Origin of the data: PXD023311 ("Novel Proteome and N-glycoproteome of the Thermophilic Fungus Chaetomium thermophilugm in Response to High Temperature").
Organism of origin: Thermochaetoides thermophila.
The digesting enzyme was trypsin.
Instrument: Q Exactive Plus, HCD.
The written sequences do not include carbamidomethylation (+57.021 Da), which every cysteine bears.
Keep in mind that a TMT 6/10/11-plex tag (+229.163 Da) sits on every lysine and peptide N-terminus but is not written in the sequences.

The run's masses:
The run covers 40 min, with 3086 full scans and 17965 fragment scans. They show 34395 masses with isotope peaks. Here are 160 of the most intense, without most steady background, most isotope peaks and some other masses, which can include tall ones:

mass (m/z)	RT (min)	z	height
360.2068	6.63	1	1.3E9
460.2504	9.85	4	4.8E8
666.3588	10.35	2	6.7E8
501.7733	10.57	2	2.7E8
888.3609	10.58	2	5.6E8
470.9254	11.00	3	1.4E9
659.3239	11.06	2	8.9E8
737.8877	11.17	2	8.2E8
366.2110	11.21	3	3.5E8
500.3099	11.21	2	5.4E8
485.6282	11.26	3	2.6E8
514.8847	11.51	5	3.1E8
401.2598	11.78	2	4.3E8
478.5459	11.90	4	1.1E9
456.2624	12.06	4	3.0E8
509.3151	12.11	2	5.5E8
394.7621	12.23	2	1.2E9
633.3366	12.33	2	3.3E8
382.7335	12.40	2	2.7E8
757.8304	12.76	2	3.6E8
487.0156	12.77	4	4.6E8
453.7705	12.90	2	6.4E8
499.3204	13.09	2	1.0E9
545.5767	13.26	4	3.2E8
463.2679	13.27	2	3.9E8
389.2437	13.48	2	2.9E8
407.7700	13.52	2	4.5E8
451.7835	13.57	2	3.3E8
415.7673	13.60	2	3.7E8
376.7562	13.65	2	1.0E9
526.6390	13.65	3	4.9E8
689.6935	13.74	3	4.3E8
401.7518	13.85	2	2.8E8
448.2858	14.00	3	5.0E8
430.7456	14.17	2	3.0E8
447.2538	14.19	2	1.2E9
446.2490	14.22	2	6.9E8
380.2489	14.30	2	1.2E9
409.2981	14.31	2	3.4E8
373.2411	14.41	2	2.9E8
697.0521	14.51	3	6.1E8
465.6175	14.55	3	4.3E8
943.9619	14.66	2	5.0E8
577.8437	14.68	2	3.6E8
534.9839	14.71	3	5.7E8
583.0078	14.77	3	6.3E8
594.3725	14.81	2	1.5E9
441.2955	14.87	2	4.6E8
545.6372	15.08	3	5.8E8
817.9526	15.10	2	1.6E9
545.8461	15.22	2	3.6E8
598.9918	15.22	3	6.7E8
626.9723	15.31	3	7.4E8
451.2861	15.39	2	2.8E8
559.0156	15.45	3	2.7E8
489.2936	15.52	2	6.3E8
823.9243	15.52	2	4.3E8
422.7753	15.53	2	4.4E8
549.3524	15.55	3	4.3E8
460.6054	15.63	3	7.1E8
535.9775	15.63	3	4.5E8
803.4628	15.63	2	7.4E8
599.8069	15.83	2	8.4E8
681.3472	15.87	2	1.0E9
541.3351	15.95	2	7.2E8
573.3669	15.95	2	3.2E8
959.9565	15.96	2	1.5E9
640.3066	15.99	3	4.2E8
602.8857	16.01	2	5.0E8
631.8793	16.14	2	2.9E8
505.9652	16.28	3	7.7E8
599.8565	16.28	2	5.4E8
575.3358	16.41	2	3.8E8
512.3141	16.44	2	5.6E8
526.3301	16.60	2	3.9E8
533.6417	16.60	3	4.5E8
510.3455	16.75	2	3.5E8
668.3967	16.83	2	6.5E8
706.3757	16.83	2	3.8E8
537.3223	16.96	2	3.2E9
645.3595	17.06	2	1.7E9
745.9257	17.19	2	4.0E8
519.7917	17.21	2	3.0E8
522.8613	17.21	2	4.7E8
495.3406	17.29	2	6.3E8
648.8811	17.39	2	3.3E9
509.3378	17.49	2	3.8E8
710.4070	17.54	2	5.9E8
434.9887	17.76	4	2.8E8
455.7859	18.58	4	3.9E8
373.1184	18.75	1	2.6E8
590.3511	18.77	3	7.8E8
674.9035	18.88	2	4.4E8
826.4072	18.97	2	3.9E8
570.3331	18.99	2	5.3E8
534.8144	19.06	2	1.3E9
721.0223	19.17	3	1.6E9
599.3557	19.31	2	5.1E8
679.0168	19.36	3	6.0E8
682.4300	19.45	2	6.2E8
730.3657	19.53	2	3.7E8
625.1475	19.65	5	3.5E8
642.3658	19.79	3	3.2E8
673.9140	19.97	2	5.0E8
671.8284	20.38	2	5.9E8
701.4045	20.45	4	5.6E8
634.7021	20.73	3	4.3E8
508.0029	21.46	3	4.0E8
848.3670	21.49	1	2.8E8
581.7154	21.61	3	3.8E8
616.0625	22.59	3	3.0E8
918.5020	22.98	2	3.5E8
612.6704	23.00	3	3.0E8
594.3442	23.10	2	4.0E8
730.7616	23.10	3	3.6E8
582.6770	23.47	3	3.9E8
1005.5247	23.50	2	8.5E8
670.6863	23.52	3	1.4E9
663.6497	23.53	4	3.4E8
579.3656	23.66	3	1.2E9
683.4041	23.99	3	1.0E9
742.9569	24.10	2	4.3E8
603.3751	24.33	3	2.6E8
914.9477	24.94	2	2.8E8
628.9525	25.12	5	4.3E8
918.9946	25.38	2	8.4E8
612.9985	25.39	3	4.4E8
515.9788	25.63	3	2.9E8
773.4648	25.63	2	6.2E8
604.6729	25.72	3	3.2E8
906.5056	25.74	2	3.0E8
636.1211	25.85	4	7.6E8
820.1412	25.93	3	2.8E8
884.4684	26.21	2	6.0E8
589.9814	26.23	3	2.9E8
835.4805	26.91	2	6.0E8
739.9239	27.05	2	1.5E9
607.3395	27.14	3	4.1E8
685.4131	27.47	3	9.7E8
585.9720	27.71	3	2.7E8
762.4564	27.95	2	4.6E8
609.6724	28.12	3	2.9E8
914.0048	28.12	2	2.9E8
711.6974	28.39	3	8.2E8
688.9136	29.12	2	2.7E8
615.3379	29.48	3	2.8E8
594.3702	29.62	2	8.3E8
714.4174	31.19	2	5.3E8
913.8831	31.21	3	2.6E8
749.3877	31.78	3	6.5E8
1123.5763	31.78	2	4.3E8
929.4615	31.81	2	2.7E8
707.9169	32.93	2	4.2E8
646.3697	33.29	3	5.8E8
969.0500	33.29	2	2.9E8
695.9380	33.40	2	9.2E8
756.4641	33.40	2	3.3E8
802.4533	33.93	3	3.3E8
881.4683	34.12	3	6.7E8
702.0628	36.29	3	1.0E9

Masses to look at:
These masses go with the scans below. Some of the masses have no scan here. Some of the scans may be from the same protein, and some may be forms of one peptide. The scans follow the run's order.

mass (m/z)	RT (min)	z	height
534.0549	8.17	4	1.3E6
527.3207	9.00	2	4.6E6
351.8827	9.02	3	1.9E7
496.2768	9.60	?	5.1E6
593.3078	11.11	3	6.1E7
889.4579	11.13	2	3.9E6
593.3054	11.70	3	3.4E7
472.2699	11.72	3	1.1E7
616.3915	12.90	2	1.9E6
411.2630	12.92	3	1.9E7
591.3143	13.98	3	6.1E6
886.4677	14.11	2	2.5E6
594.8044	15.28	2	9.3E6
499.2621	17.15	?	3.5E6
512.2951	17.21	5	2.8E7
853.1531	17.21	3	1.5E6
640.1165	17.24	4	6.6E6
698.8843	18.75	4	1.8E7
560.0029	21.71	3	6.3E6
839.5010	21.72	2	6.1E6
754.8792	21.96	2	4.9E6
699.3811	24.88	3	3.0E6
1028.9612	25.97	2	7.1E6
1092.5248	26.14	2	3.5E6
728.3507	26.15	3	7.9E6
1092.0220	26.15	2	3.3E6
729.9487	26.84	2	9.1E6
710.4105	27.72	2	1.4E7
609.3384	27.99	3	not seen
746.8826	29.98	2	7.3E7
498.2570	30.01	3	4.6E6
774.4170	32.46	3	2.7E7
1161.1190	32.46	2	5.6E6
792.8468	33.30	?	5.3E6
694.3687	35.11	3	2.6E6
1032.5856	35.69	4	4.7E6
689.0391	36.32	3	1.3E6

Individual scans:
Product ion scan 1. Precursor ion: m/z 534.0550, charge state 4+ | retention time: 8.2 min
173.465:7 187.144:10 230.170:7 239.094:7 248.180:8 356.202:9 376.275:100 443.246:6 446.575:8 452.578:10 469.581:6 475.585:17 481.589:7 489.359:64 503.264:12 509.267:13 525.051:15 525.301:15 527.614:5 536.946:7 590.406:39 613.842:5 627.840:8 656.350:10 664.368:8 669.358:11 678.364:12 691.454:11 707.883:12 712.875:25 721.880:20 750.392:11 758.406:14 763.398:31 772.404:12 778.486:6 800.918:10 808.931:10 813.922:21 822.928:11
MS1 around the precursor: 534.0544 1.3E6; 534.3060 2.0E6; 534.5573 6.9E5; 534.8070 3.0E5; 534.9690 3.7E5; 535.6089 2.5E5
Annotation: cleaved tag at 230.170 | b8 3+ at 356.202 | y1 at 376.275 | b11 3+ at 452.578 | b12 3+ at 481.589 | y2 at 489.359 | y8-H2O 2+ at 525.301 | y3 at 590.406 | b10 2+ at 627.840 | b11-H2O 2+ at 669.358 | b11 2+ at 678.364 | y4 at 691.454 | b12-H2O 2+ at 712.875 | b12 2+ at 721.880 | b13-H2O 2+ at 763.398 | b13 2+ at 772.404 | y5 at 778.486 | b14-H2O 2+ at 813.922 | b14 2+ at 822.928
Proposed peptide: RGPARPSDSTTSTTIK - 90%

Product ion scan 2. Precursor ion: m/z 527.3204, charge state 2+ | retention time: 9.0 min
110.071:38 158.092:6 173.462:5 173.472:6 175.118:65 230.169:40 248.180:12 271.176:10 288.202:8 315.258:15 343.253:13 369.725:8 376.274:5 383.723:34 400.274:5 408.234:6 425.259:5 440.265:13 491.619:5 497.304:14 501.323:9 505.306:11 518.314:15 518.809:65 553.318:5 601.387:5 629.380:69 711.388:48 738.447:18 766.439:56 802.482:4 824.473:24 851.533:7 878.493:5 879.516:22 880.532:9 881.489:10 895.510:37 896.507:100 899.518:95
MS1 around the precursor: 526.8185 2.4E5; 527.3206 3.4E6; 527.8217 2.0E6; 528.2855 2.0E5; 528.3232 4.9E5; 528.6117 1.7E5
Annotation: immonium H at 110.071 | y1-NH3 at 158.092 | y1 at 175.118 | cleaved tag at 230.169 | y2-NH3 at 271.176 | y2 at 288.202 | a1 at 315.258 | b1 at 343.253 | b5 2+ at 383.723 | b2 at 400.274 | y3-NH3 at 408.234 | y3 at 425.259 | b6 2+ at 440.265 | b3 at 501.323 | prec-H2O 2+ at 518.314 | prec-NH3 2+ at 518.809 | y4 at 553.318 | a4 at 601.387 | b4 at 629.380 | y6 at 711.388 | a5 at 738.447 | b5 at 766.439 | a6 at 851.533 | b6 at 879.516
Proposed peptide: LGTQHIR - 99%

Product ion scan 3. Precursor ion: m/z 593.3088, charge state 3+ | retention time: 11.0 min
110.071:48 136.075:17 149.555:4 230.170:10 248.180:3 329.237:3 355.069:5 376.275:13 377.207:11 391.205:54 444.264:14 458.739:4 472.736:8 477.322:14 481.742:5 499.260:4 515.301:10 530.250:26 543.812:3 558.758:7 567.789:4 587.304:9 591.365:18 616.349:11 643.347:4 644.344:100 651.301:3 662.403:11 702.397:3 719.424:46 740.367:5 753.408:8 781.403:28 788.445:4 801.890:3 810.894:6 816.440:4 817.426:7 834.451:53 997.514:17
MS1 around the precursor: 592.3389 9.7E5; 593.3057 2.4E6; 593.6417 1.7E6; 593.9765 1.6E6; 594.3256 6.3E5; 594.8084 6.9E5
Annotation: immonium H at 110.071 | immonium Y at 136.075 | cleaved tag at 230.170 | b1 at 329.237 | y1 at 376.275 | b5 2+ at 391.205 | b2 at 444.264 | b6 2+ at 472.736 | y2 at 477.322 | y7 2+ at 499.260 | b3 at 515.301 | b7 2+ at 530.250 | b8 2+ at 558.758 | y8 2+ at 567.789 | prec-H2O 3+ at 587.304 | y3 at 591.365 | a4 at 616.349 | b4 at 644.344 | b10 2+ at 651.301 | y4 at 662.403 | y5-NH3 at 702.397 | y5 at 719.424 | a5 at 753.408 | b5 at 781.403 | y6-H2O at 816.440 | y6-NH3 at 817.426 | y6 at 834.451 | y7 at 997.514
Proposed peptide: VDAEHYN[Deamidated]GANTK - 99%

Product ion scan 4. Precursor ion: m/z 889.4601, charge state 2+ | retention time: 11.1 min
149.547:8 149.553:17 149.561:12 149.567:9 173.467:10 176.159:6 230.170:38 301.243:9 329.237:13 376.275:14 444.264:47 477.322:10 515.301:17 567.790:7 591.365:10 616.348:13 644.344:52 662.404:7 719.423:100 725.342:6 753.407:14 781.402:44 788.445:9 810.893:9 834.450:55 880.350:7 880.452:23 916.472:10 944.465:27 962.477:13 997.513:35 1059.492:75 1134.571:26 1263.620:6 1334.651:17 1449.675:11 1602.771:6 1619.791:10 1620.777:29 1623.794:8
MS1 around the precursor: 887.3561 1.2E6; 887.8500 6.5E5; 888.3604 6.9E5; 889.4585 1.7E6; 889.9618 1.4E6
Same neutral mass as scan 3, at another charge and at about the same time. Shared peaks include scan 3's y1, y2, y3, y4, y5, y6, y7 and y8 2+.
Annotation: cleaved tag at 230.170 | a1 at 301.243 | b1 at 329.237 | y1 at 376.275 | b2 at 444.264 | y2 at 477.322 | b3 at 515.301 | y8 2+ at 567.790 | y3 at 591.365 | a4 at 616.348 | b4 at 644.344 | y4 at 662.404 | y5 at 719.423 | y11 2+ at 725.342 | a5 at 753.407 | b5 at 781.402 | y6 at 834.450 | prec-H2O 2+ at 880.452 | a6 at 916.472 | b6 at 944.465 | y7 at 997.513 | b7 at 1059.492 | y8 at 1134.571 | y9 at 1263.620 | y10 at 1334.651 | y11 at 1449.675
Proposed peptide: VDAEHYN[Deamidated]GANTK - 99%

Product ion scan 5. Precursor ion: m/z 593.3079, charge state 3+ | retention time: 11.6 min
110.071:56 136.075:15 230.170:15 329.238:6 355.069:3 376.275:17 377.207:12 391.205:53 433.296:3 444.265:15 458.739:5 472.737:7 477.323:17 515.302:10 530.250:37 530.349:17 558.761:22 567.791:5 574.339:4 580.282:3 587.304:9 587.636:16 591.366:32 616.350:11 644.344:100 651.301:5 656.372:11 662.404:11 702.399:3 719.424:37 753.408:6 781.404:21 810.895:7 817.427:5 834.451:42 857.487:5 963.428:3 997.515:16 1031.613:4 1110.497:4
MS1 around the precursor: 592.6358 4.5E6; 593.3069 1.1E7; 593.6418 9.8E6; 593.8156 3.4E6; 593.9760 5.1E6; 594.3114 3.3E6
The same precursor as scan 3. Recurring here: scan 3's y1, y2, y3, y4, y5, y6, y7 and y8 2+.
Annotation: immonium H at 110.071 | immonium Y at 136.075 | cleaved tag at 230.170 | b1 at 329.238 | y1 at 376.275 | b5 2+ at 391.205 | b2 at 444.265 | b6 2+ at 472.737 | y2 at 477.323 | b3 at 515.302 | b7 2+ at 530.250 | b8 2+ at 558.761 | y8 2+ at 567.791 | y3-NH3 at 574.339 | prec-H2O 3+ at 587.304 | prec-NH3 3+ at 587.636 | y3 at 591.366 | a4 at 616.350 | b4 at 644.344 | b10 2+ at 651.301 | y4 at 662.404 | y5-NH3 at 702.399 | y5 at 719.424 | a5 at 753.408 | b5 at 781.404 | y6-NH3 at 817.427 | y6 at 834.451 | y7 at 997.515
Proposed peptide: VDAEHYN[Deamidated]GANTK - 99%

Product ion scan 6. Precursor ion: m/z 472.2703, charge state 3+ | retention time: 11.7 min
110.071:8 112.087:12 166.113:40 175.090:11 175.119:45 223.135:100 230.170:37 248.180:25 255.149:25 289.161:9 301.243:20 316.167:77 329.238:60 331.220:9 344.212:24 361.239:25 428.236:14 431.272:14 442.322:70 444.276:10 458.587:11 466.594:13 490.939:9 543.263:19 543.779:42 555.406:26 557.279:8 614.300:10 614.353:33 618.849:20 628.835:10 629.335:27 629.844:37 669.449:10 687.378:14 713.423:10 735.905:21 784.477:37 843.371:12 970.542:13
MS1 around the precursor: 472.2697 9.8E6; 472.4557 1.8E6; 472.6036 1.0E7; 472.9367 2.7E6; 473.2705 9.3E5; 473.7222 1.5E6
Annotation: immonium R-NH3 at 112.087 | y2 2+ at 166.113 | y1 at 175.119 | y3 2+ at 223.135 | cleaved tag at 230.170 | a1 at 301.243 | y5 2+ at 316.167 | b1 at 329.238 | y2 at 331.220 | y3-NH3 at 428.236 | b2 at 442.322 | prec-NH3 3+ at 466.594 | y4-NH3 at 543.263 | b3 at 555.406 | y5-NH3 at 614.300 | b4 at 669.449 | b5 at 784.477 | y7-NH3 at 843.371 | b7 at 970.542
Proposed peptide: VIINDADNRR - 99%

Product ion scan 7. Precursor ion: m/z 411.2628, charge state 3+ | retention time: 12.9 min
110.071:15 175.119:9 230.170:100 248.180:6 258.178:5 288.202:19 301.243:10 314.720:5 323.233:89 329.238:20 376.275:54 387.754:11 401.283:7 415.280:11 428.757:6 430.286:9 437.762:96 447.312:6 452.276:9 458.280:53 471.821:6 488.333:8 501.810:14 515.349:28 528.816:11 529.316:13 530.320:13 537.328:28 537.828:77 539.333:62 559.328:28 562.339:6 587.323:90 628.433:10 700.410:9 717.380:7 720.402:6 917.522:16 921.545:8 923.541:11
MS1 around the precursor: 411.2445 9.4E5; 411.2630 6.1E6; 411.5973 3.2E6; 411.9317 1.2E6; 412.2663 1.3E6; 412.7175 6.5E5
Annotation: cleaved tag at 230.170 | y3-NH3 2+ at 258.178 | a1 at 301.243 | y4-NH3 2+ at 314.720 | y4 2+ at 323.233 | b1 at 329.238 | y1 at 376.275 | y5 2+ at 387.754 | a2 at 430.286 | y6 2+ at 452.276 | b2 at 458.280 | a3 at 559.328 | b3 at 587.323 | y4-NH3 at 628.433 | b4 at 700.410
Proposed peptide: VEELVGK - 85%

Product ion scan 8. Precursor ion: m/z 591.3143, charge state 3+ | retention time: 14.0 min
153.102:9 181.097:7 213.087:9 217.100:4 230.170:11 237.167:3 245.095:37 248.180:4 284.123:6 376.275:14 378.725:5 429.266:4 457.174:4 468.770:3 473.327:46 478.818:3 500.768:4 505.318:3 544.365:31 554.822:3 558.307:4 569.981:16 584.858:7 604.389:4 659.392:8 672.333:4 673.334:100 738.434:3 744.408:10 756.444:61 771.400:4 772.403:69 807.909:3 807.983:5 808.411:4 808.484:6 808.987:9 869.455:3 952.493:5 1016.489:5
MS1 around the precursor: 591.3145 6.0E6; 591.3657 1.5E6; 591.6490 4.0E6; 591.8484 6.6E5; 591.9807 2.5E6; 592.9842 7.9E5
Annotation: internal-PD at 213.087 | internal-PM[Oxidation]-CO at 217.100 | cleaved tag at 230.170 | y2 2+ at 237.167 | internal-PM[Oxidation] at 245.095 | internal-PDA at 284.123 | y1 at 376.275 | y5 2+ at 378.725 | b2 at 429.266 | internal-PM[Oxidation]PD at 457.174 | y7-CH4SO 2+ at 468.770 | y2 at 473.327 | y7 2+ at 500.768 | y3 at 544.365 | b3 at 558.307 | prec-CH4SO 3+ at 569.981 | y4 at 659.392 | y10 2+ at 672.333 | b4 at 673.334 | y5-H2O at 738.434 | a5 at 744.408 | y5 at 756.444 | b5 at 772.403 | b6 at 869.455 | b7-CH4SO at 952.493 | b7 at 1016.489
Proposed peptide: AQEDVPM[Oxidation]PDAPK - 99%

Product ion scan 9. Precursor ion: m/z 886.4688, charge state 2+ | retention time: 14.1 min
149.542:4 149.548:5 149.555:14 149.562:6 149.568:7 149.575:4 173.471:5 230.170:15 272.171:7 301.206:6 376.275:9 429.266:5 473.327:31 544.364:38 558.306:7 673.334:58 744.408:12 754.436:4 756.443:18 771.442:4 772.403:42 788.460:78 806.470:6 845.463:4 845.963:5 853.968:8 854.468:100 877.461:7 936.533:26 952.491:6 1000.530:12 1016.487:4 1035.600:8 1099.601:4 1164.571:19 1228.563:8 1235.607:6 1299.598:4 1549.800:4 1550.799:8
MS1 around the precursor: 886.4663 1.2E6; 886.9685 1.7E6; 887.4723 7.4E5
The same neutral mass as scan 8, in a different charge state and at about the same time. The peaks in common include scan 8's b3, b4, b5, b7, y1, y2, y3 and y5.
Annotation: cleaved tag at 230.170 | b1 at 301.206 | y1 at 376.275 | b2 at 429.266 | y2 at 473.327 | y3 at 544.364 | b3 at 558.306 | b4 at 673.334 | a5 at 744.408 | y5 at 756.443 | b5 at 772.403 | prec-CH4SO 2+ at 854.468 | prec-H2O 2+ at 877.461 | y7-CH4SO at 936.533 | b7-CH4SO at 952.491 | y7 at 1000.530 | b7 at 1016.487 | y8-CH4SO at 1035.600 | y8 at 1099.601 | b9-CH4SO at 1164.571 | b9 at 1228.563 | b10-CH4SO at 1235.607 | b10 at 1299.598
Proposed peptide: AQEDVPM[Oxidation]PDAPK - 99%

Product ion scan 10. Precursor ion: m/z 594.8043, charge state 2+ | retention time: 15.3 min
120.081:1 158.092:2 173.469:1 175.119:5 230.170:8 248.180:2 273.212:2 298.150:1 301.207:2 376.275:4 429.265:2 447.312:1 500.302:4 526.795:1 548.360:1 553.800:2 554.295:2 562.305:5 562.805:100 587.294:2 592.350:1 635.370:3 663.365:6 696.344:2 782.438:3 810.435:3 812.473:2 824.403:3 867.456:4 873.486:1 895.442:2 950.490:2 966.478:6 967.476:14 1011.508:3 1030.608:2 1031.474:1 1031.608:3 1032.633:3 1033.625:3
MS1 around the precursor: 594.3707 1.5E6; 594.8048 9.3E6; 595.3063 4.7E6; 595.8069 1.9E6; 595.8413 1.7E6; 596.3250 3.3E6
Annotation: immonium F at 120.081 | y1-NH3 at 158.092 | y1 at 175.119 | cleaved tag at 230.170 | a1 at 273.212 | b1 at 301.207 | b2 at 429.265 | b3 at 500.302 | prec-CH4SO 2+ at 562.805 | a4 at 635.370 | b4 at 663.365 | y6-CH4SO at 696.344 | a5 at 782.438 | b5 at 810.435 | y7-CH4SO at 824.403 | b6 at 867.456 | b7-CH4SO at 950.490
Proposed peptide: AQAYFGM[Oxidation]R - 90%

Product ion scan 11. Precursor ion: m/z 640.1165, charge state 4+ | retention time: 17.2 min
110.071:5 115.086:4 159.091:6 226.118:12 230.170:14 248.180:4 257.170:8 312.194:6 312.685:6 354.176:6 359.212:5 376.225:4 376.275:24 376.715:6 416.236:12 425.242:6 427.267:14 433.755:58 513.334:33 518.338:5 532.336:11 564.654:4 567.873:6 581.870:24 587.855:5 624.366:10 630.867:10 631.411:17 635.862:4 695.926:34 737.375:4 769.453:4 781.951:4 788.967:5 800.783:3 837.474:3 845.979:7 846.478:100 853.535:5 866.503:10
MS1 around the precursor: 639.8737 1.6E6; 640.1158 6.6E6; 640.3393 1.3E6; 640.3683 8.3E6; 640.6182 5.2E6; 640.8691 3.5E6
Annotation: immonium H at 110.071 | immonium W at 159.091 | internal-PQ at 226.118 | cleaved tag at 230.170 | y2 2+ at 257.170 | y3-NH3 2+ at 312.685 | internal-PQQ at 354.176 | b1 at 359.212 | y1 at 376.275 | y4-NH3 2+ at 376.715 | y5-NH3 2+ at 425.242 | b3 2+ at 427.267 | y5 2+ at 433.755 | y2 at 513.334 | b5 2+ at 532.336 | b10 3+ at 564.654 | b6 2+ at 581.870 | y3-NH3 at 624.366 | prec-NH3 4+ at 635.862 | b8 2+ at 695.926 | y4 at 769.453 | b9 2+ at 788.967 | b10-H2O 2+ at 837.474 | b10 2+ at 846.478 | b3 at 853.535 | y5 at 866.503
Proposed peptide: EHKPLVVEWDPQQHK - 99%

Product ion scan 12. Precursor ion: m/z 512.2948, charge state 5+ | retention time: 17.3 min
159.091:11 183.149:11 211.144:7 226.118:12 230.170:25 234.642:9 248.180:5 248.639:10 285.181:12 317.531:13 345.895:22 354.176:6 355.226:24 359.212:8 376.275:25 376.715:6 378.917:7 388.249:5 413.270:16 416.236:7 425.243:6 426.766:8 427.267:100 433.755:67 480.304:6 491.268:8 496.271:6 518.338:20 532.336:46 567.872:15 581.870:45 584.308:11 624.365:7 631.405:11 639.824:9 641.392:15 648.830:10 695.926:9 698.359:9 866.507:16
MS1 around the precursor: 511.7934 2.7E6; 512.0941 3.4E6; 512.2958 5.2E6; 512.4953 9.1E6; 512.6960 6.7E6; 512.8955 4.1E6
Same neutral mass as scan 11, in a different charge state and at about the same time. Recurring here: scan 11's b1, b3 2+, b5 2+, b6 2+, b8 2+, y1, y5 and y5 2+.
Annotation: immonium W at 159.091 | internal-PL-CO at 183.149 | internal-PL at 211.144 | internal-PQ at 226.118 | cleaved tag at 230.170 | b2 2+ at 248.639 | b3 3+ at 285.181 | b4 3+ at 317.531 | internal-PQQ at 354.176 | b5 3+ at 355.226 | b1 at 359.212 | y1 at 376.275 | y4-NH3 2+ at 376.715 | b6 3+ at 388.249 | y5-NH3 2+ at 425.243 | b3 2+ at 427.267 | y5 2+ at 433.755 | y6 2+ at 491.268 | b2 at 496.271 | b5 2+ at 532.336 | b6 2+ at 581.870 | y7 2+ at 584.308 | y3-NH3 at 624.365 | b7 2+ at 631.405 | y8-H2O 2+ at 639.824 | y3 at 641.392 | y8 2+ at 648.830 | b8 2+ at 695.926 | y9 2+ at 698.359 | y5 at 866.507
Proposed peptide: EHKPLVVEWDPQQHK - 99%

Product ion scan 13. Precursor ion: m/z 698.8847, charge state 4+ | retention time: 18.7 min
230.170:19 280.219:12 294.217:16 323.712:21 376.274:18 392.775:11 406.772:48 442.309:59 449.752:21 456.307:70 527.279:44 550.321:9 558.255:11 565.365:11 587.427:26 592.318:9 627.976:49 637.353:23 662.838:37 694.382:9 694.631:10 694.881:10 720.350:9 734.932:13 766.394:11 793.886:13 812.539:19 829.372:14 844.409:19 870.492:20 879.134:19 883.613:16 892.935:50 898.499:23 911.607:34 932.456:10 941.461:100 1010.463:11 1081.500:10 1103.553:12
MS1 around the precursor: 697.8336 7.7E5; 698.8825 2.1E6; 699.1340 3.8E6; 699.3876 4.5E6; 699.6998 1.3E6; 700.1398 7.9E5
Annotation: cleaved tag at 230.170 | b1 2+ at 294.217 | y3 2+ at 323.712 | b3 2+ at 406.772 | b4 2+ at 456.307 | y6 2+ at 527.279 | internal-PPTFD at 558.255 | b1 at 587.427 | y14 3+ at 627.976 | y9 2+ at 662.838 | prec-H2O 4+ at 694.382 | prec-NH3 4+ at 694.631 | prec-NH3 4+ isotope at 694.881 | y10 2+ at 720.350 | b9 2+ at 734.932 | y11 2+ at 793.886 | b3 at 812.539 | y12 2+ at 844.409 | b12 2+ at 870.492 | a4 at 883.613 | y13 2+ at 892.935 | b4 at 911.607 | y14-H2O 2+ at 932.456 | y14 2+ at 941.461 | y17 2+ at 1103.553
Proposed peptide: KPQVPPTFDGVDYEDNKR - 99%

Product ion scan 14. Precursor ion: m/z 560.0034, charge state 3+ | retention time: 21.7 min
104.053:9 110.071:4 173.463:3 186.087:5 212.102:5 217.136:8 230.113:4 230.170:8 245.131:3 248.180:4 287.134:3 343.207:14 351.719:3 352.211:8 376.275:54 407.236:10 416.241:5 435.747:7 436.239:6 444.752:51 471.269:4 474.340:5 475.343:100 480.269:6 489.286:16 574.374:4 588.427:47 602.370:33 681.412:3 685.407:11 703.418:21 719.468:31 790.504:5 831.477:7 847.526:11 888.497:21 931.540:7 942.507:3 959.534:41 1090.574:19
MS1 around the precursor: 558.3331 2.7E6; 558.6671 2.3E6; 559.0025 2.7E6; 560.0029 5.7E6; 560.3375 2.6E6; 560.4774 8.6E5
Annotation: immonium M at 104.053 | internal-QG at 186.087 | internal-TQ-H2O at 212.102 | internal-MI-CO at 217.136 | internal-TQ at 230.113 | cleaved tag at 230.170 | internal-MI at 245.131 | internal-TQG at 287.134 | y1 at 376.275 | y2 at 475.343 | b3 at 489.286 | a4 at 574.374 | y3 at 588.427 | b4 at 602.370 | b5-H2O at 685.407 | b5 at 703.418 | y4 at 719.468 | y5 at 790.504 | b6 at 831.477 | y6 at 847.526 | b7 at 888.497 | a8 at 931.540 | b8-NH3 at 942.507 | b8 at 959.534 | b9 at 1090.574
Proposed peptide: TGTLTQGAMIVK - 99%

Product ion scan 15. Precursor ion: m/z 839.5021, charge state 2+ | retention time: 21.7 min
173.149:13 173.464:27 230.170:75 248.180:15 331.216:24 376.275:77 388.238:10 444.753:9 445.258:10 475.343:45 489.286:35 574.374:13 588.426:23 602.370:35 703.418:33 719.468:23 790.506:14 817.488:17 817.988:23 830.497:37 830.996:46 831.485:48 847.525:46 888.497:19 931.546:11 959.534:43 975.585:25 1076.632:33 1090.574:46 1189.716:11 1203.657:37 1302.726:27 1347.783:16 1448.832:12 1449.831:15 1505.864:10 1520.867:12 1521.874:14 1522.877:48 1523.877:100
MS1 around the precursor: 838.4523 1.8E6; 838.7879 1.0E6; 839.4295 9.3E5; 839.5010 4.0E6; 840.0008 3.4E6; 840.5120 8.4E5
Same neutral mass as scan 14, in a different charge state and at about the same time. Recurring here: that scan's b8, b9, y1, y2, y3, y4, y5 and y6.
Annotation: cleaved tag at 230.170 | b1 at 331.216 | y1 at 376.275 | b2 at 388.238 | y2 at 475.343 | b3 at 489.286 | a4 at 574.374 | y3 at 588.426 | b4 at 602.370 | b5 at 703.418 | y4 at 719.468 | y5 at 790.506 | prec-H2O 2+ at 830.497 | prec-H2O 2+ isotope at 830.996 | y6 at 847.525 | b7 at 888.497 | b8 at 959.534 | y7 at 975.585 | y8 at 1076.632 | b9 at 1090.574 | y9 at 1189.716 | b10 at 1203.657 | b11 at 1302.726 | y11 at 1347.783
Proposed peptide: TGTLTQGAMIVK - 99%

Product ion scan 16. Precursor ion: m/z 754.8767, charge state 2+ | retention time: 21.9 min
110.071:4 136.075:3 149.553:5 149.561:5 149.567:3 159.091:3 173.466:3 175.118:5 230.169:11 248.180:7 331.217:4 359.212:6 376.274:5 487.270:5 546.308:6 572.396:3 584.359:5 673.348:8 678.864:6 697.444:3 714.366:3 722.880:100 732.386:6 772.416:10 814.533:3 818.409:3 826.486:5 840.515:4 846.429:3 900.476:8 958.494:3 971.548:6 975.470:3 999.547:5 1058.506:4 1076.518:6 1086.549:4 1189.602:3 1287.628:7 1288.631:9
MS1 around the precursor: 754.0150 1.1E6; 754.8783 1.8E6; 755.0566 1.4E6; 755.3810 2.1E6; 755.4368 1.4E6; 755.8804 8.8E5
Annotation: immonium W at 159.091 | y1 at 175.118 | cleaved tag at 230.169 | a1 at 331.217 | b1 at 359.212 | b2 at 487.270 | b3 at 673.348 | prec-CH4SO 2+ at 722.880 | b4 at 772.416 | b5 at 900.476 | y8-CH4SO at 958.494 | a6 at 971.548 | b6 at 999.547 | y9-CH4SO at 1086.549
Proposed peptide: EQWVQVMM[Oxidation]GR - 50%; or EQWVQVM[Oxidation]MGR - 50%

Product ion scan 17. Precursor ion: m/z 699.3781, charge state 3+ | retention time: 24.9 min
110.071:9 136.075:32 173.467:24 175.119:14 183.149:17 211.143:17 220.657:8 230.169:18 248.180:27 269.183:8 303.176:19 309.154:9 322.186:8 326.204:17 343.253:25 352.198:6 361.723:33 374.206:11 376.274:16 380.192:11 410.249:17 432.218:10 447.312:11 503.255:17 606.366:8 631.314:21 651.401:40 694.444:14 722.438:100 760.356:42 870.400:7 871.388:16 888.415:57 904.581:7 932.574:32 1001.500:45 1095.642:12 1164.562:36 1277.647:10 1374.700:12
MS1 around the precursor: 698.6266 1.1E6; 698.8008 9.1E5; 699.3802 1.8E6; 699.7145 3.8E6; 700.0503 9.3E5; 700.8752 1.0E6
Annotation: immonium Y at 136.075 | y1 at 175.119 | internal-PL-CO at 183.149 | internal-PL at 211.143 | cleaved tag at 230.169 | y2 at 303.176 | internal-PPN at 309.154 | b1 at 343.253 | internal-PLY at 374.206 | internal-PPNA at 380.192 | y3 at 432.218 | y4 at 503.255 | y5 at 631.314 | b4 at 651.401 | a5 at 694.444 | b5 at 722.438 | y6 at 760.356 | y7-H2O at 870.400 | y7-NH3 at 871.388 | y7 at 888.415 | a7 at 904.581 | b7 at 932.574 | y8 at 1001.500 | b8 at 1095.642 | y9 at 1164.562 | y10 at 1277.647 | y11 at 1374.700
Proposed peptide: LPPNAPLYLQEQAEQR - 99%

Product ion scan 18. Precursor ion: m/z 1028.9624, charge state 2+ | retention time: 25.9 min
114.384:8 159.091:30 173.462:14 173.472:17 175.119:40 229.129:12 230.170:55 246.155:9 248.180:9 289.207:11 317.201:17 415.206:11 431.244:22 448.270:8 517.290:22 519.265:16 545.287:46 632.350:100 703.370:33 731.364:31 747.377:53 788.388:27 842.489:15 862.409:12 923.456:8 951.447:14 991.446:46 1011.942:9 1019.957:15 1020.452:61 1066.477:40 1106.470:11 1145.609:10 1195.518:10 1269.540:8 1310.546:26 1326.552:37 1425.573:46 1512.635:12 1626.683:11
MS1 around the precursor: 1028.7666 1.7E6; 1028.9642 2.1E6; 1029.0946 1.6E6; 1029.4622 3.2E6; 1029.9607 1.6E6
Annotation: immonium W at 159.091 | y1 at 175.119 | y2-NH3 at 229.129 | cleaved tag at 230.170 | y2 at 246.155 | a1 at 289.207 | b1 at 317.201 | y3-NH3 at 415.206 | b2 at 431.244 | a3 at 517.290 | y4 at 519.265 | b3 at 545.287 | y5 at 632.350 | a4 at 703.370 | b4 at 731.364 | y6 at 747.377 | b5 at 788.388 | y7 at 862.409 | a6 at 923.456 | b6 at 951.447 | y8 at 991.446 | prec-H2O 2+ at 1019.957 | prec-NH3 2+ at 1020.452 | b7 at 1066.477 | y9 at 1106.470 | b8 at 1195.518 | y10 at 1269.540 | b9 at 1310.546 | y11 at 1326.552 | b10 at 1425.573 | y12 at 1512.635 | y13 at 1626.683
Proposed peptide: SNNWGYDEDDISWAR - 99%

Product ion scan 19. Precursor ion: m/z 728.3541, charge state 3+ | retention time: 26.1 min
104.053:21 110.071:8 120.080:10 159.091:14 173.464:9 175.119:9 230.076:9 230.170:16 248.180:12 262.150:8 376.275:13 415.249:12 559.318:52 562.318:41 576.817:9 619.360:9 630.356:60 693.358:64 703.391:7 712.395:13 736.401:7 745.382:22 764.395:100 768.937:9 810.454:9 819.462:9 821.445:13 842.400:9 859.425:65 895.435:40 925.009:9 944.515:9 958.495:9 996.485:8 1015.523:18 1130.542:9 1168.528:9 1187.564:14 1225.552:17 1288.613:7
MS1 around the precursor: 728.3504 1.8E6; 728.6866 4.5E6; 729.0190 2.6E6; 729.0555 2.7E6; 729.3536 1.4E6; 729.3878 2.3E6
Annotation: immonium M at 104.053 | immonium F at 120.080 | y1 at 175.119 | internal-ND at 230.076 | cleaved tag at 230.170 | y2 at 262.150 | b2 at 415.249 | y5 at 559.318 | b3 at 562.318 | y6 at 630.356 | b4 at 693.358 | a5 at 736.401 | y7 at 745.382 | b5 at 764.395 | y8-NH3 at 842.400 | y8 at 859.425 | b6 at 895.435 | y9 at 958.495 | b7 at 996.485 | y10 at 1015.523 | y11 at 1130.542 | b9 at 1168.528 | y12 at 1187.564 | b10 at 1225.552 | y13 at 1288.613
Proposed peptide: NAFMAMTGDGVNDAPSLSR - 99%

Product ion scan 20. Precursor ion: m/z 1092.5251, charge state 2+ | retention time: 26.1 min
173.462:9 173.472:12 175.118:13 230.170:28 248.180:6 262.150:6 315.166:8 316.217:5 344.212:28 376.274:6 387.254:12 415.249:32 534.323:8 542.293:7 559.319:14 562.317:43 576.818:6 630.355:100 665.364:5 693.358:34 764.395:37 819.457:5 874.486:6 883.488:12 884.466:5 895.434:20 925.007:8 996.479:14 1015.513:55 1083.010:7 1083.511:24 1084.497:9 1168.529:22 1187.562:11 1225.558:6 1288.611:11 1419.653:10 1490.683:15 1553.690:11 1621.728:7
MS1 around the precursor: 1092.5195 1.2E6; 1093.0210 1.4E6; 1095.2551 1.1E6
Annotation: y1 at 175.118 | cleaved tag at 230.170 | y2 at 262.150 | a1 at 316.217 | b1 at 344.212 | a2 at 387.254 | b2 at 415.249 | a3 at 534.323 | y5-NH3 at 542.293 | y5 at 559.319 | b3 at 562.317 | y6 at 630.355 | a4 at 665.364 | b4 at 693.358 | b5 at 764.395 | b6 at 895.434 | b7 at 996.479 | y10 at 1015.513 | prec-H2O 2+ at 1083.010 | prec-NH3 2+ at 1083.511 | b9 at 1168.529 | y12 at 1187.562 | b10 at 1225.558 | y13 at 1288.611 | y14 at 1419.653 | y15 at 1490.683 | b13 at 1553.690 | y16 at 1621.728
Proposed peptide: NAFMAMTGDGVNDAPSLSR selected as M+1 - 99%

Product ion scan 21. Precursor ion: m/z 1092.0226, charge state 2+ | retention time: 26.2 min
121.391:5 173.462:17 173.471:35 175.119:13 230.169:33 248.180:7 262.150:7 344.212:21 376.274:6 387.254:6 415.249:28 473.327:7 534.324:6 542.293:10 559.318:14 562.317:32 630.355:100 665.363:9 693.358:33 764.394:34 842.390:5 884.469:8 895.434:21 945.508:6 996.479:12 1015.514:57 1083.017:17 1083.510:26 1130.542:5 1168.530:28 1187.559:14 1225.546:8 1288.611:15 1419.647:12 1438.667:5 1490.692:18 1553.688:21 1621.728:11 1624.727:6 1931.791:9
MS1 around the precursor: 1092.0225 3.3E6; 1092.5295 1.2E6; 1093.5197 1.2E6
The same neutral mass as scan 19, at another charge and at about the same time. Recurring here: that scan's y1, y2, y5, y6, y10, y11, y12 and y13.
Annotation: y1 at 175.119 | cleaved tag at 230.169 | y2 at 262.150 | b1 at 344.212 | a2 at 387.254 | b2 at 415.249 | a3 at 534.324 | y5-NH3 at 542.293 | y5 at 559.318 | b3 at 562.317 | y6 at 630.355 | a4 at 665.363 | b4 at 693.358 | b5 at 764.394 | y8-NH3 at 842.390 | b6 at 895.434 | b7 at 996.479 | y10 at 1015.514 | prec-H2O 2+ at 1083.017 | prec-NH3 2+ at 1083.510 | y11 at 1130.542 | b9 at 1168.530 | y12 at 1187.559 | b10 at 1225.546 | y13 at 1288.611 | y14 at 1419.647 | b12 at 1438.667 | y15 at 1490.692 | b13 at 1553.688 | y16 at 1621.728 | b14 at 1624.727
Proposed peptide: NAFMAMTGDGVNDAPSLSR - 99%

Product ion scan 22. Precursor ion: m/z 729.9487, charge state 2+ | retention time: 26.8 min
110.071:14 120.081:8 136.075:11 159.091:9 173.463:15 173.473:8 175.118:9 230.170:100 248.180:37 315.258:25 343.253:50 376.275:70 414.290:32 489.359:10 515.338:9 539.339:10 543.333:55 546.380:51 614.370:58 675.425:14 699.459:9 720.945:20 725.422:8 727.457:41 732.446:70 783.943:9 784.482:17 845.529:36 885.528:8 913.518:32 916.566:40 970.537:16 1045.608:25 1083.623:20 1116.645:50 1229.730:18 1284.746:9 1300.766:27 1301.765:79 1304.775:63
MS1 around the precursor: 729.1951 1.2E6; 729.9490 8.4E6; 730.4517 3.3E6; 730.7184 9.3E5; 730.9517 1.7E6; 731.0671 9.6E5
Annotation: cleaved tag at 230.170 | a1 at 315.258 | b1 at 343.253 | y1 at 376.275 | b2 at 414.290 | y2 at 489.359 | a3 at 515.338 | b3 at 543.333 | y3 at 546.380 | b4 at 614.370 | y4 at 675.425 | a5 at 699.459 | prec-H2O 2+ at 720.945 | b5 at 727.457 | y5 at 732.446 | b6 at 784.482 | y6 at 845.529 | a7 at 885.528 | b7 at 913.518 | y7 at 916.566 | b8 at 970.537 | y8 at 1045.608 | b9 at 1083.623 | y9 at 1116.645
Proposed peptide: LAEALGEGLK - 99%

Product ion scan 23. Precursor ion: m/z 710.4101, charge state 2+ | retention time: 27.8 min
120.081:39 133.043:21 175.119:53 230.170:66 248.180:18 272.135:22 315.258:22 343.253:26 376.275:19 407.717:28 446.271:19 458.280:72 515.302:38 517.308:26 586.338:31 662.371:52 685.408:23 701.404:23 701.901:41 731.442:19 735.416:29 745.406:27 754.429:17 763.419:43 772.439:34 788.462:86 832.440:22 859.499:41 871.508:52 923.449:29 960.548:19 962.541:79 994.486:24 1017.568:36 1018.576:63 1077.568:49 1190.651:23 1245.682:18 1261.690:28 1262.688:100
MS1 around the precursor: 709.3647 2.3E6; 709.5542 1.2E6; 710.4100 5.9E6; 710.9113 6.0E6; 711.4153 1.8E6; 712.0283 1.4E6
Annotation: immonium F at 120.081 | y1 at 175.119 | cleaved tag at 230.170 | y2-NH3 at 272.135 | a1 at 315.258 | b1 at 343.253 | b2 at 458.280 | b3 at 586.338 | b4 at 685.408 | prec-H2O 2+ at 701.404 | prec-NH3 2+ at 701.901 | y6 at 735.416 | b5-H2O at 754.429 | b5 at 772.439 | b6 at 871.508 | y8 at 962.541 | b7 at 1018.576 | y9 at 1077.568
Proposed peptide: LN[Deamidated]QVSVFINR - 99%

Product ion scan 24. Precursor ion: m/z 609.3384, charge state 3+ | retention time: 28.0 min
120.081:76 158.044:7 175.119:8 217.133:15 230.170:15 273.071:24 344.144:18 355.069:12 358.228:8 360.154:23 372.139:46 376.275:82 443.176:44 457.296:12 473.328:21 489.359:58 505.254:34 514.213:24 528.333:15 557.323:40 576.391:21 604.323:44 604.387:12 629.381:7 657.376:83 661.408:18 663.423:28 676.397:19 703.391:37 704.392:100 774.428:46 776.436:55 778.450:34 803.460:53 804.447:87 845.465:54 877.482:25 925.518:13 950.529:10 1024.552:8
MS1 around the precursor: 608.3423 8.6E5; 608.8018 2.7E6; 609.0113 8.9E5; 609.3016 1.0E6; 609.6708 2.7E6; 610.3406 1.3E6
Annotation: immonium F at 120.081 | cleaved tag at 230.170 | b1 at 358.228 | internal-PFD at 360.154 | y1 at 376.275 | b2 at 457.296 | y2 at 489.359 | b3 at 528.333 | y3 at 576.391 | a4 at 629.381 | b4 at 657.376 | y4 at 663.423 | y5 at 778.450 | b5 at 804.447 | y6 at 925.518
Proposed peptide: QVAEFPFDSSIK - 99%

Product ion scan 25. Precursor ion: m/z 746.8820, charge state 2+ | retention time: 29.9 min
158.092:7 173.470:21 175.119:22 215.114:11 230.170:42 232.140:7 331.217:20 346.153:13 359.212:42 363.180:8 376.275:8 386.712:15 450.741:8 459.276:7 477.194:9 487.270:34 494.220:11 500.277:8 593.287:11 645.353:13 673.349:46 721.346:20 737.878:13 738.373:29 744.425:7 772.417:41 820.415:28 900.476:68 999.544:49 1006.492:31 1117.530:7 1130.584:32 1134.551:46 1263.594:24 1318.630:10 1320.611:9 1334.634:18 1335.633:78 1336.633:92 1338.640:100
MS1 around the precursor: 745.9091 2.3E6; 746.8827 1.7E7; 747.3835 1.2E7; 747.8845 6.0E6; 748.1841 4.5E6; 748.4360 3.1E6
Annotation: y1-NH3 at 158.092 | y1 at 175.119 | y2-NH3 at 215.114 | cleaved tag at 230.170 | y2 at 232.140 | a1 at 331.217 | y3-NH3 at 346.153 | b1 at 359.212 | y3 at 363.180 | a2 at 459.276 | y4-NH3 at 477.194 | b2 at 487.270 | y4 at 494.220 | y5 at 593.287 | a3 at 645.353 | b3 at 673.349 | y6 at 721.346 | prec-H2O 2+ at 737.878 | prec-NH3 2+ at 738.373 | a4 at 744.425 | b4 at 772.417 | y7 at 820.415 | b5 at 900.476 | b6 at 999.544 | y8 at 1006.492 | y9-NH3 at 1117.530 | b7 at 1130.584 | y9 at 1134.551
Proposed peptide: EQWVQVMMGR - 99%

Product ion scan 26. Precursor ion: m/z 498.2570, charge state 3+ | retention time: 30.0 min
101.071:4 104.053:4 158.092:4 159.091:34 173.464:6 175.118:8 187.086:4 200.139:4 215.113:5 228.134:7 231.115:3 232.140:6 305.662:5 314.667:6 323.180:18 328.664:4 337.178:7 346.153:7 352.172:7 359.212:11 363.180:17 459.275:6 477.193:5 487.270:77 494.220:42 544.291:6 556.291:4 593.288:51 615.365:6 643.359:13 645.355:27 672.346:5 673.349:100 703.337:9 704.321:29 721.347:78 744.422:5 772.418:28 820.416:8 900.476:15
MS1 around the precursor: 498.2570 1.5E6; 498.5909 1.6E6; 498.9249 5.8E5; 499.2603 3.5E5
Same neutral mass as scan 25, in a different charge state and at about the same time. Shared peaks include that scan's b5, y1, y2, y3, y4, y5, y6 and y7.
Annotation: immonium Q at 101.071 | immonium M at 104.053 | y1-NH3 at 158.092 | immonium W at 159.091 | y1 at 175.118 | internal-VQ-CO at 200.139 | y2-NH3 at 215.113 | internal-VQ at 228.134 | internal-VM at 231.115 | y2 at 232.140 | y3-NH3 at 346.153 | b1 at 359.212 | y3 at 363.180 | a2 at 459.275 | y4-NH3 at 477.193 | b2 at 487.270 | y4 at 494.220 | y5 at 593.288 | a3 at 645.355 | b3 at 673.349 | y6-NH3 at 704.321 | y6 at 721.347 | a4 at 744.422 | b4 at 772.418 | y7 at 820.416 | b5 at 900.476
Proposed peptide: EQWVQVMMGR - 99%

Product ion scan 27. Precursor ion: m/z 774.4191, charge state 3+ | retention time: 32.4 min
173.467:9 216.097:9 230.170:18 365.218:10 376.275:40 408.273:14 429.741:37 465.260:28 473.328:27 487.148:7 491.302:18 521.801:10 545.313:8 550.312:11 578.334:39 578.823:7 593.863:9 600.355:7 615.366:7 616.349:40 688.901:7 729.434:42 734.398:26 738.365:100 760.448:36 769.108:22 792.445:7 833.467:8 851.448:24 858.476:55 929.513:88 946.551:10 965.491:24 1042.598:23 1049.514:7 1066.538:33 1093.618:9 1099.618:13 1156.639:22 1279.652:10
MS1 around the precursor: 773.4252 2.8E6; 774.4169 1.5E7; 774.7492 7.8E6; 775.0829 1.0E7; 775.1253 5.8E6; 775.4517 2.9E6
Annotation: internal-TN at 216.097 | cleaved tag at 230.170 | y1 at 376.275 | y2 at 491.302 | b3 at 545.313 | y3 at 578.334 | b4 at 616.349 | b5 at 729.434 | y4 at 738.365 | y5 at 851.448 | b6 at 858.476 | b7 at 929.513 | y6 at 965.491 | b8 at 1042.598 | y7-NH3 at 1049.514 | y7 at 1066.538 | b9 at 1099.618 | b10 at 1156.639 | y10 at 1279.652
Proposed peptide: DLSALEALGGVTNICSDK - 99%

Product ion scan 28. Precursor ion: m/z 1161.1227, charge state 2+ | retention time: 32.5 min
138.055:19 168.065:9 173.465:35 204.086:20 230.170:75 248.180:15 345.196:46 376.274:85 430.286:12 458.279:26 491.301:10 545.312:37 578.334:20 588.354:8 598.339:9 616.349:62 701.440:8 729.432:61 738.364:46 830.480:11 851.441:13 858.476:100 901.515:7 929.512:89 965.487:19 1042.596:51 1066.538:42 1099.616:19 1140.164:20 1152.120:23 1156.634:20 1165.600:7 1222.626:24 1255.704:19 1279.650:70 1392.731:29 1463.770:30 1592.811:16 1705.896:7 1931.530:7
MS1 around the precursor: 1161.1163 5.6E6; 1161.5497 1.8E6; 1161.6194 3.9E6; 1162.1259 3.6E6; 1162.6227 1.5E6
The same neutral mass as scan 27, in a different charge state and at about the same time. Recurring here: that scan's y1, y2, y3, y4, y5, y6, y7 and y10.
Annotation: cleaved tag at 230.170 | b1 at 345.196 | y1 at 376.274 | a2 at 430.286 | b2 at 458.279 | y2 at 491.301 | b3 at 545.312 | y3 at 578.334 | a4 at 588.354 | b4-H2O at 598.339 | b4 at 616.349 | a5 at 701.440 | b5 at 729.432 | y4 at 738.364 | a6 at 830.480 | y5 at 851.441 | b6 at 858.476 | a7 at 901.515 | b7 at 929.512 | y6 at 965.487 | b8 at 1042.596 | y7 at 1066.538 | b9 at 1099.616 | prec-H2O 2+ at 1152.120 | b10 at 1156.634 | y8 at 1165.600 | y9 at 1222.626 | b11 at 1255.704 | y10 at 1279.650 | y11 at 1392.731 | y12 at 1463.770 | y13 at 1592.811 | y14 at 1705.896
Proposed peptide: DLSALEALGGVTNICSDK - 99%

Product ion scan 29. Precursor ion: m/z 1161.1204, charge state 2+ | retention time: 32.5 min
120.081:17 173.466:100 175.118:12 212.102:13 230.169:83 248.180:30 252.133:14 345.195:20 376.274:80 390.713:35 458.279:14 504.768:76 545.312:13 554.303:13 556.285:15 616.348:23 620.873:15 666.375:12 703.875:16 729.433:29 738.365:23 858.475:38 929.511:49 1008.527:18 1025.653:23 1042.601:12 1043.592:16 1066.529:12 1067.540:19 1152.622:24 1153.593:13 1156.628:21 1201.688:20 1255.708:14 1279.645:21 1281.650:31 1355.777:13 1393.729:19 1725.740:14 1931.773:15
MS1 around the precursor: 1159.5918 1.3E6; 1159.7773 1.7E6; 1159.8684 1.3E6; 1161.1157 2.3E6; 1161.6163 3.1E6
The same precursor as scan 28 and at about the same time. The peaks in common include that scan's b7, b8, b10, b11, y1, y4, y7 and y10.
Annotation: cleaved tag at 230.169 | b1 at 345.195 | y1 at 376.274 | b2 at 458.279 | b3 at 545.312 | b4 at 616.348 | b5 at 729.433 | y4 at 738.365 | b6 at 858.475 | b7 at 929.511 | b8 at 1042.601 | y7 at 1066.529 | b10 at 1156.628 | b11 at 1255.708 | y10 at 1279.645
Proposed peptide: DLSALEALGGVTNICSDK - 99%

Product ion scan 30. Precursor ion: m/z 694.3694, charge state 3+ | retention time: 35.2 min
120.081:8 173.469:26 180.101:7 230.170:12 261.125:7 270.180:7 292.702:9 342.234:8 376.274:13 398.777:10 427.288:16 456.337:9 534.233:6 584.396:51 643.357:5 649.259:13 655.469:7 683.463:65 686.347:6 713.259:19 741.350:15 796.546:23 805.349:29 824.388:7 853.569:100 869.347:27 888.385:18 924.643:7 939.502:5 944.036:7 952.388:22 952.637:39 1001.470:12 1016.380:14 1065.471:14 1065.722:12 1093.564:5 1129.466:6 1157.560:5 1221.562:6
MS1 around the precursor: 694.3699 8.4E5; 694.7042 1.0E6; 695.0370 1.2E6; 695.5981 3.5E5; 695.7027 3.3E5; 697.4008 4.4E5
Annotation: cleaved tag at 230.170 | internal-LM[Oxidation] at 261.125 | internal-VLG at 270.180 | b2 at 456.337 | b3 at 584.396 | a4 at 655.469 | b4 at 683.463 | y5 at 713.259 | b5 at 796.546 | b6 at 853.569 | y7 at 869.347 | a7 at 924.643 | y8-CH4SO at 952.388 | b7 at 952.637 | y8 at 1016.380 | y9-CH4SO at 1065.471 | b8 at 1065.722 | y9 at 1129.466 | y11-CH4SO at 1221.562
Proposed peptide: LIQVLGVLM[Oxidation]GVDMEM[Dioxidation]R - 55%; or LIQVLGVLM[Oxidation]GVDM[Dioxidation]EMR - 35%

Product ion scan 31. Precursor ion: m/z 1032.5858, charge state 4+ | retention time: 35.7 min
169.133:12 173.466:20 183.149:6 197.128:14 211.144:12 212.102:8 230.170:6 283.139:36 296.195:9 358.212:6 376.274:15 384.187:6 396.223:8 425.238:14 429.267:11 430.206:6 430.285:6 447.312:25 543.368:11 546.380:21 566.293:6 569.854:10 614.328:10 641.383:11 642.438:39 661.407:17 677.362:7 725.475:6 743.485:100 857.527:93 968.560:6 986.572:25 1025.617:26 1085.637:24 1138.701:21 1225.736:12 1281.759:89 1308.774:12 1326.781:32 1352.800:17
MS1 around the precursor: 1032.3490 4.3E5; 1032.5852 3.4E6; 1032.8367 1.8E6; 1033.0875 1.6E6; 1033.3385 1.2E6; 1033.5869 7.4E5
Annotation: internal-PV-CO at 169.133 | internal-PL-CO at 183.149 | internal-PV at 197.128 | internal-PL at 211.144 | internal-PN at 212.102 | cleaved tag at 230.170 | internal-PGQ at 283.139 | internal-PVV at 296.195 | internal-PLF at 358.212 | y1 at 376.274 | internal-TPGQ at 384.187 | internal-PGQL at 396.223 | internal-PVVE at 425.238 | y6 2+ at 429.267 | internal-PNAF at 430.206 | b2 at 430.285 | y2 at 447.312 | b3 at 543.368 | y3 at 546.380 | internal-PNAFLA at 614.328 | y10 2+ at 641.383 | b4 at 642.438 | y4 at 661.407 | internal-PLFYGV at 677.362 | b5-H2O at 725.475 | b5 at 743.485 | y6 at 857.527 | y7-H2O at 968.560 | y7 at 986.572 | b8 at 1025.617 | y8 at 1085.637 | b9 at 1138.701 | b10 at 1225.736 | y10 at 1281.759 | b11-H2O at 1308.774 | b11 at 1326.781 | y11 at 1352.800
Proposed peptide: TVLVTPGQLSTPLFYGVQTPNAFLAPVVEPVDVAK selected as M+1 - 95%

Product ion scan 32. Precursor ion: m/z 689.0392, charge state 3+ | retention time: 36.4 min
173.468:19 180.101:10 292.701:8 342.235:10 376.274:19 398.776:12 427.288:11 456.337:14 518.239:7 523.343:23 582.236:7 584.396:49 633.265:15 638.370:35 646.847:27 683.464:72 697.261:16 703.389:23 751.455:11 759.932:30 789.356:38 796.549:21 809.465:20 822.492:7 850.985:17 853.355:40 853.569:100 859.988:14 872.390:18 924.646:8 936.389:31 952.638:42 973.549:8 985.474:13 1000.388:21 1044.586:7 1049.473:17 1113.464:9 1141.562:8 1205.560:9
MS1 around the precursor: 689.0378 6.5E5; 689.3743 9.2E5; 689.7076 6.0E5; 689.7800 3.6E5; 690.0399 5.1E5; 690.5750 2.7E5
Annotation: b2 at 456.337 | y4-CH4SO at 518.239 | y4 at 582.236 | b3 at 584.396 | y5-CH4SO at 633.265 | b4 at 683.464 | y5 at 697.261 | y7-CH4SO at 789.356 | b5 at 796.549 | y7 at 853.355 | b6 at 853.569 | a7 at 924.646 | y8-CH4SO at 936.389 | b7 at 952.638 | y8 at 1000.388 | y9-CH4SO at 1049.473 | y9 at 1113.464 | y11-CH4SO at 1205.560
Proposed peptide: LIQVLGVLM[Oxidation]GVDMEM[Oxidation]R - 65%; or LIQVLGVLM[Oxidation]GVDM[Oxidation]EMR - 30%

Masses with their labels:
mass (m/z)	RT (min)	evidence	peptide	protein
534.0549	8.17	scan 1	RGPARPSDSTTSTTIK	POM152
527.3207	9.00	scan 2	LGTQHIR	POM152
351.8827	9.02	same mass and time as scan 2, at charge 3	LGTQHIR	POM152
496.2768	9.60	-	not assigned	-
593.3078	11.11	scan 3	VDAEHYN[Deamidated]GANTK	Putative heat shock protein (G0SBY8)
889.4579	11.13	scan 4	VDAEHYN[Deamidated]GANTK	Putative heat shock protein (G0SBY8)
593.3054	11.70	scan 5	VDAEHYN[Deamidated]GANTK	Putative heat shock protein (G0SBY8)
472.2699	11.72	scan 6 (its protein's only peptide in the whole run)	VIINDADNRR	Thioredoxin domain-containing protein (G0S8L0) (rests on one peptide)
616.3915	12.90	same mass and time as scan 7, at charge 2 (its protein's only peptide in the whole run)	VEELVGK	DUF1750-domain-containing protein (G0SEZ9) (rests on one peptide)
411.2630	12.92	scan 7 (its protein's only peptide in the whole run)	VEELVGK	DUF1750-domain-containing protein (G0SEZ9) (rests on one peptide)
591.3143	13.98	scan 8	AQEDVPM[Oxidation]PDAPK	Putative heat shock protein (G0SBY8)
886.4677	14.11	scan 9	AQEDVPM[Oxidation]PDAPK	Putative heat shock protein (G0SBY8)
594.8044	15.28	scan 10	AQAYFGM[Oxidation]R	Putative heat shock protein (G0SBY8)
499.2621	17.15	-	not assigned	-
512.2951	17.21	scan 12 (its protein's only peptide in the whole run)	EHKPLVVEWDPQQHK	Uncharacterized protein (G0S669) (rests on one peptide)
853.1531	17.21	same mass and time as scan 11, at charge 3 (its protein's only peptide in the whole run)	EHKPLVVEWDPQQHK	Uncharacterized protein (G0S669) (rests on one peptide)
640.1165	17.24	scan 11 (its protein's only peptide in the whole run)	EHKPLVVEWDPQQHK	Uncharacterized protein (G0S669) (rests on one peptide)
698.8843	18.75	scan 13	KPQVPPTFDGVDYEDNKR	Uncharacterized protein (G0SEZ1)
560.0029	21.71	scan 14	TGTLTQGAMIVK	P-type Na(+) transporter (G0S451)
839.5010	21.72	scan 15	TGTLTQGAMIVK	P-type Na(+) transporter (G0S451)
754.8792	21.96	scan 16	EQWVQVMM[Oxidation]GR (site uncertain)	Uncharacterized protein (G0SEZ1)
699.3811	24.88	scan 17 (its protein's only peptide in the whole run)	LPPNAPLYLQEQAEQR	Uncharacterized protein (G0S596) (rests on one peptide)
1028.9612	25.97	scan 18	SNNWGYDEDDISWAR	POM152
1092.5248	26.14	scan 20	NAFMAMTGDGVNDAPSLSR selected as M+1	P-type Na(+) transporter (G0S451)
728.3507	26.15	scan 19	NAFMAMTGDGVNDAPSLSR	P-type Na(+) transporter (G0S451)
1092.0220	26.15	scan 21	NAFMAMTGDGVNDAPSLSR	P-type Na(+) transporter (G0S451)
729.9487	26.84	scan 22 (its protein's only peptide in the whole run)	LAEALGEGLK	Putative phosphoinositide binding protein (G0S411) (rests on one peptide)
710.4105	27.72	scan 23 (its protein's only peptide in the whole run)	LN[Deamidated]QVSVFINR	Cytochrome c oxidase subunit 2 (G1DJA1) (rests on one peptide)
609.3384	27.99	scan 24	QVAEFPFDSSIK	P-type Na(+) transporter (G0S451)
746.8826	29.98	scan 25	EQWVQVMMGR	Uncharacterized protein (G0SEZ1)
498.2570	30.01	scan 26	EQWVQVMMGR	Uncharacterized protein (G0SEZ1)
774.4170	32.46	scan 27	DLSALEALGGVTNICSDK	P-type Na(+) transporter (G0S451)
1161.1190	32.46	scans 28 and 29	DLSALEALGGVTNICSDK	P-type Na(+) transporter (G0S451)
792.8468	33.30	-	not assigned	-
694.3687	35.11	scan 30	LIQVLGVLM[Oxidation]GVDMEM[Dioxidation]R (site uncertain)	Putative heat shock protein (G0SBY8)
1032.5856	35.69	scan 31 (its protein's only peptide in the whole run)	TVLVTPGQLSTPLFYGVQTPNAFLAPVVEPVDVAK selected as M+1	Short-chain dehydrogenase/reductase-like protein (G0RXW7) (rests on one peptide)
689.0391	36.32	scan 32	LIQVLGVLM[Oxidation]GVDMEM[Oxidation]R (site uncertain)	Putative heat shock protein (G0SBY8)

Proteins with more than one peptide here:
- Scans 1, 2 and 18: 3 peptides of Nucleoporin POM152 (POM152, G0SB44, Chaetomium thermophilum). These scans cover residues 19-34, 376-390 and 1044-1050 of its 1270 residues.
- Scans 3, 4, 5, 8, 9, 10, 30 and 32: 4 peptides of Putative heat shock protein (CTHT_0055270, G0SBY8, Chaetomium thermophilum). These scans cover residues 186-201, 214-225, 466-473 and 488-499 of its 583 residues.
- Scans 13, 16, 25 and 26: 2 peptides of Uncharacterized protein (CTHT_0060200, G0SEZ1, Chaetomium thermophilum). These scans cover residues 13-30 and 41-50 of its 105 residues.
- Scans 14, 15, 19, 20, 21, 24, 27, 28 and 29: 4 peptides of P-type Na(+) transporter (CTHT_0030720, G0S451, Chaetomium thermophilum). These scans cover residues 362-391, 526-537 and 773-791 of its 1158 residues.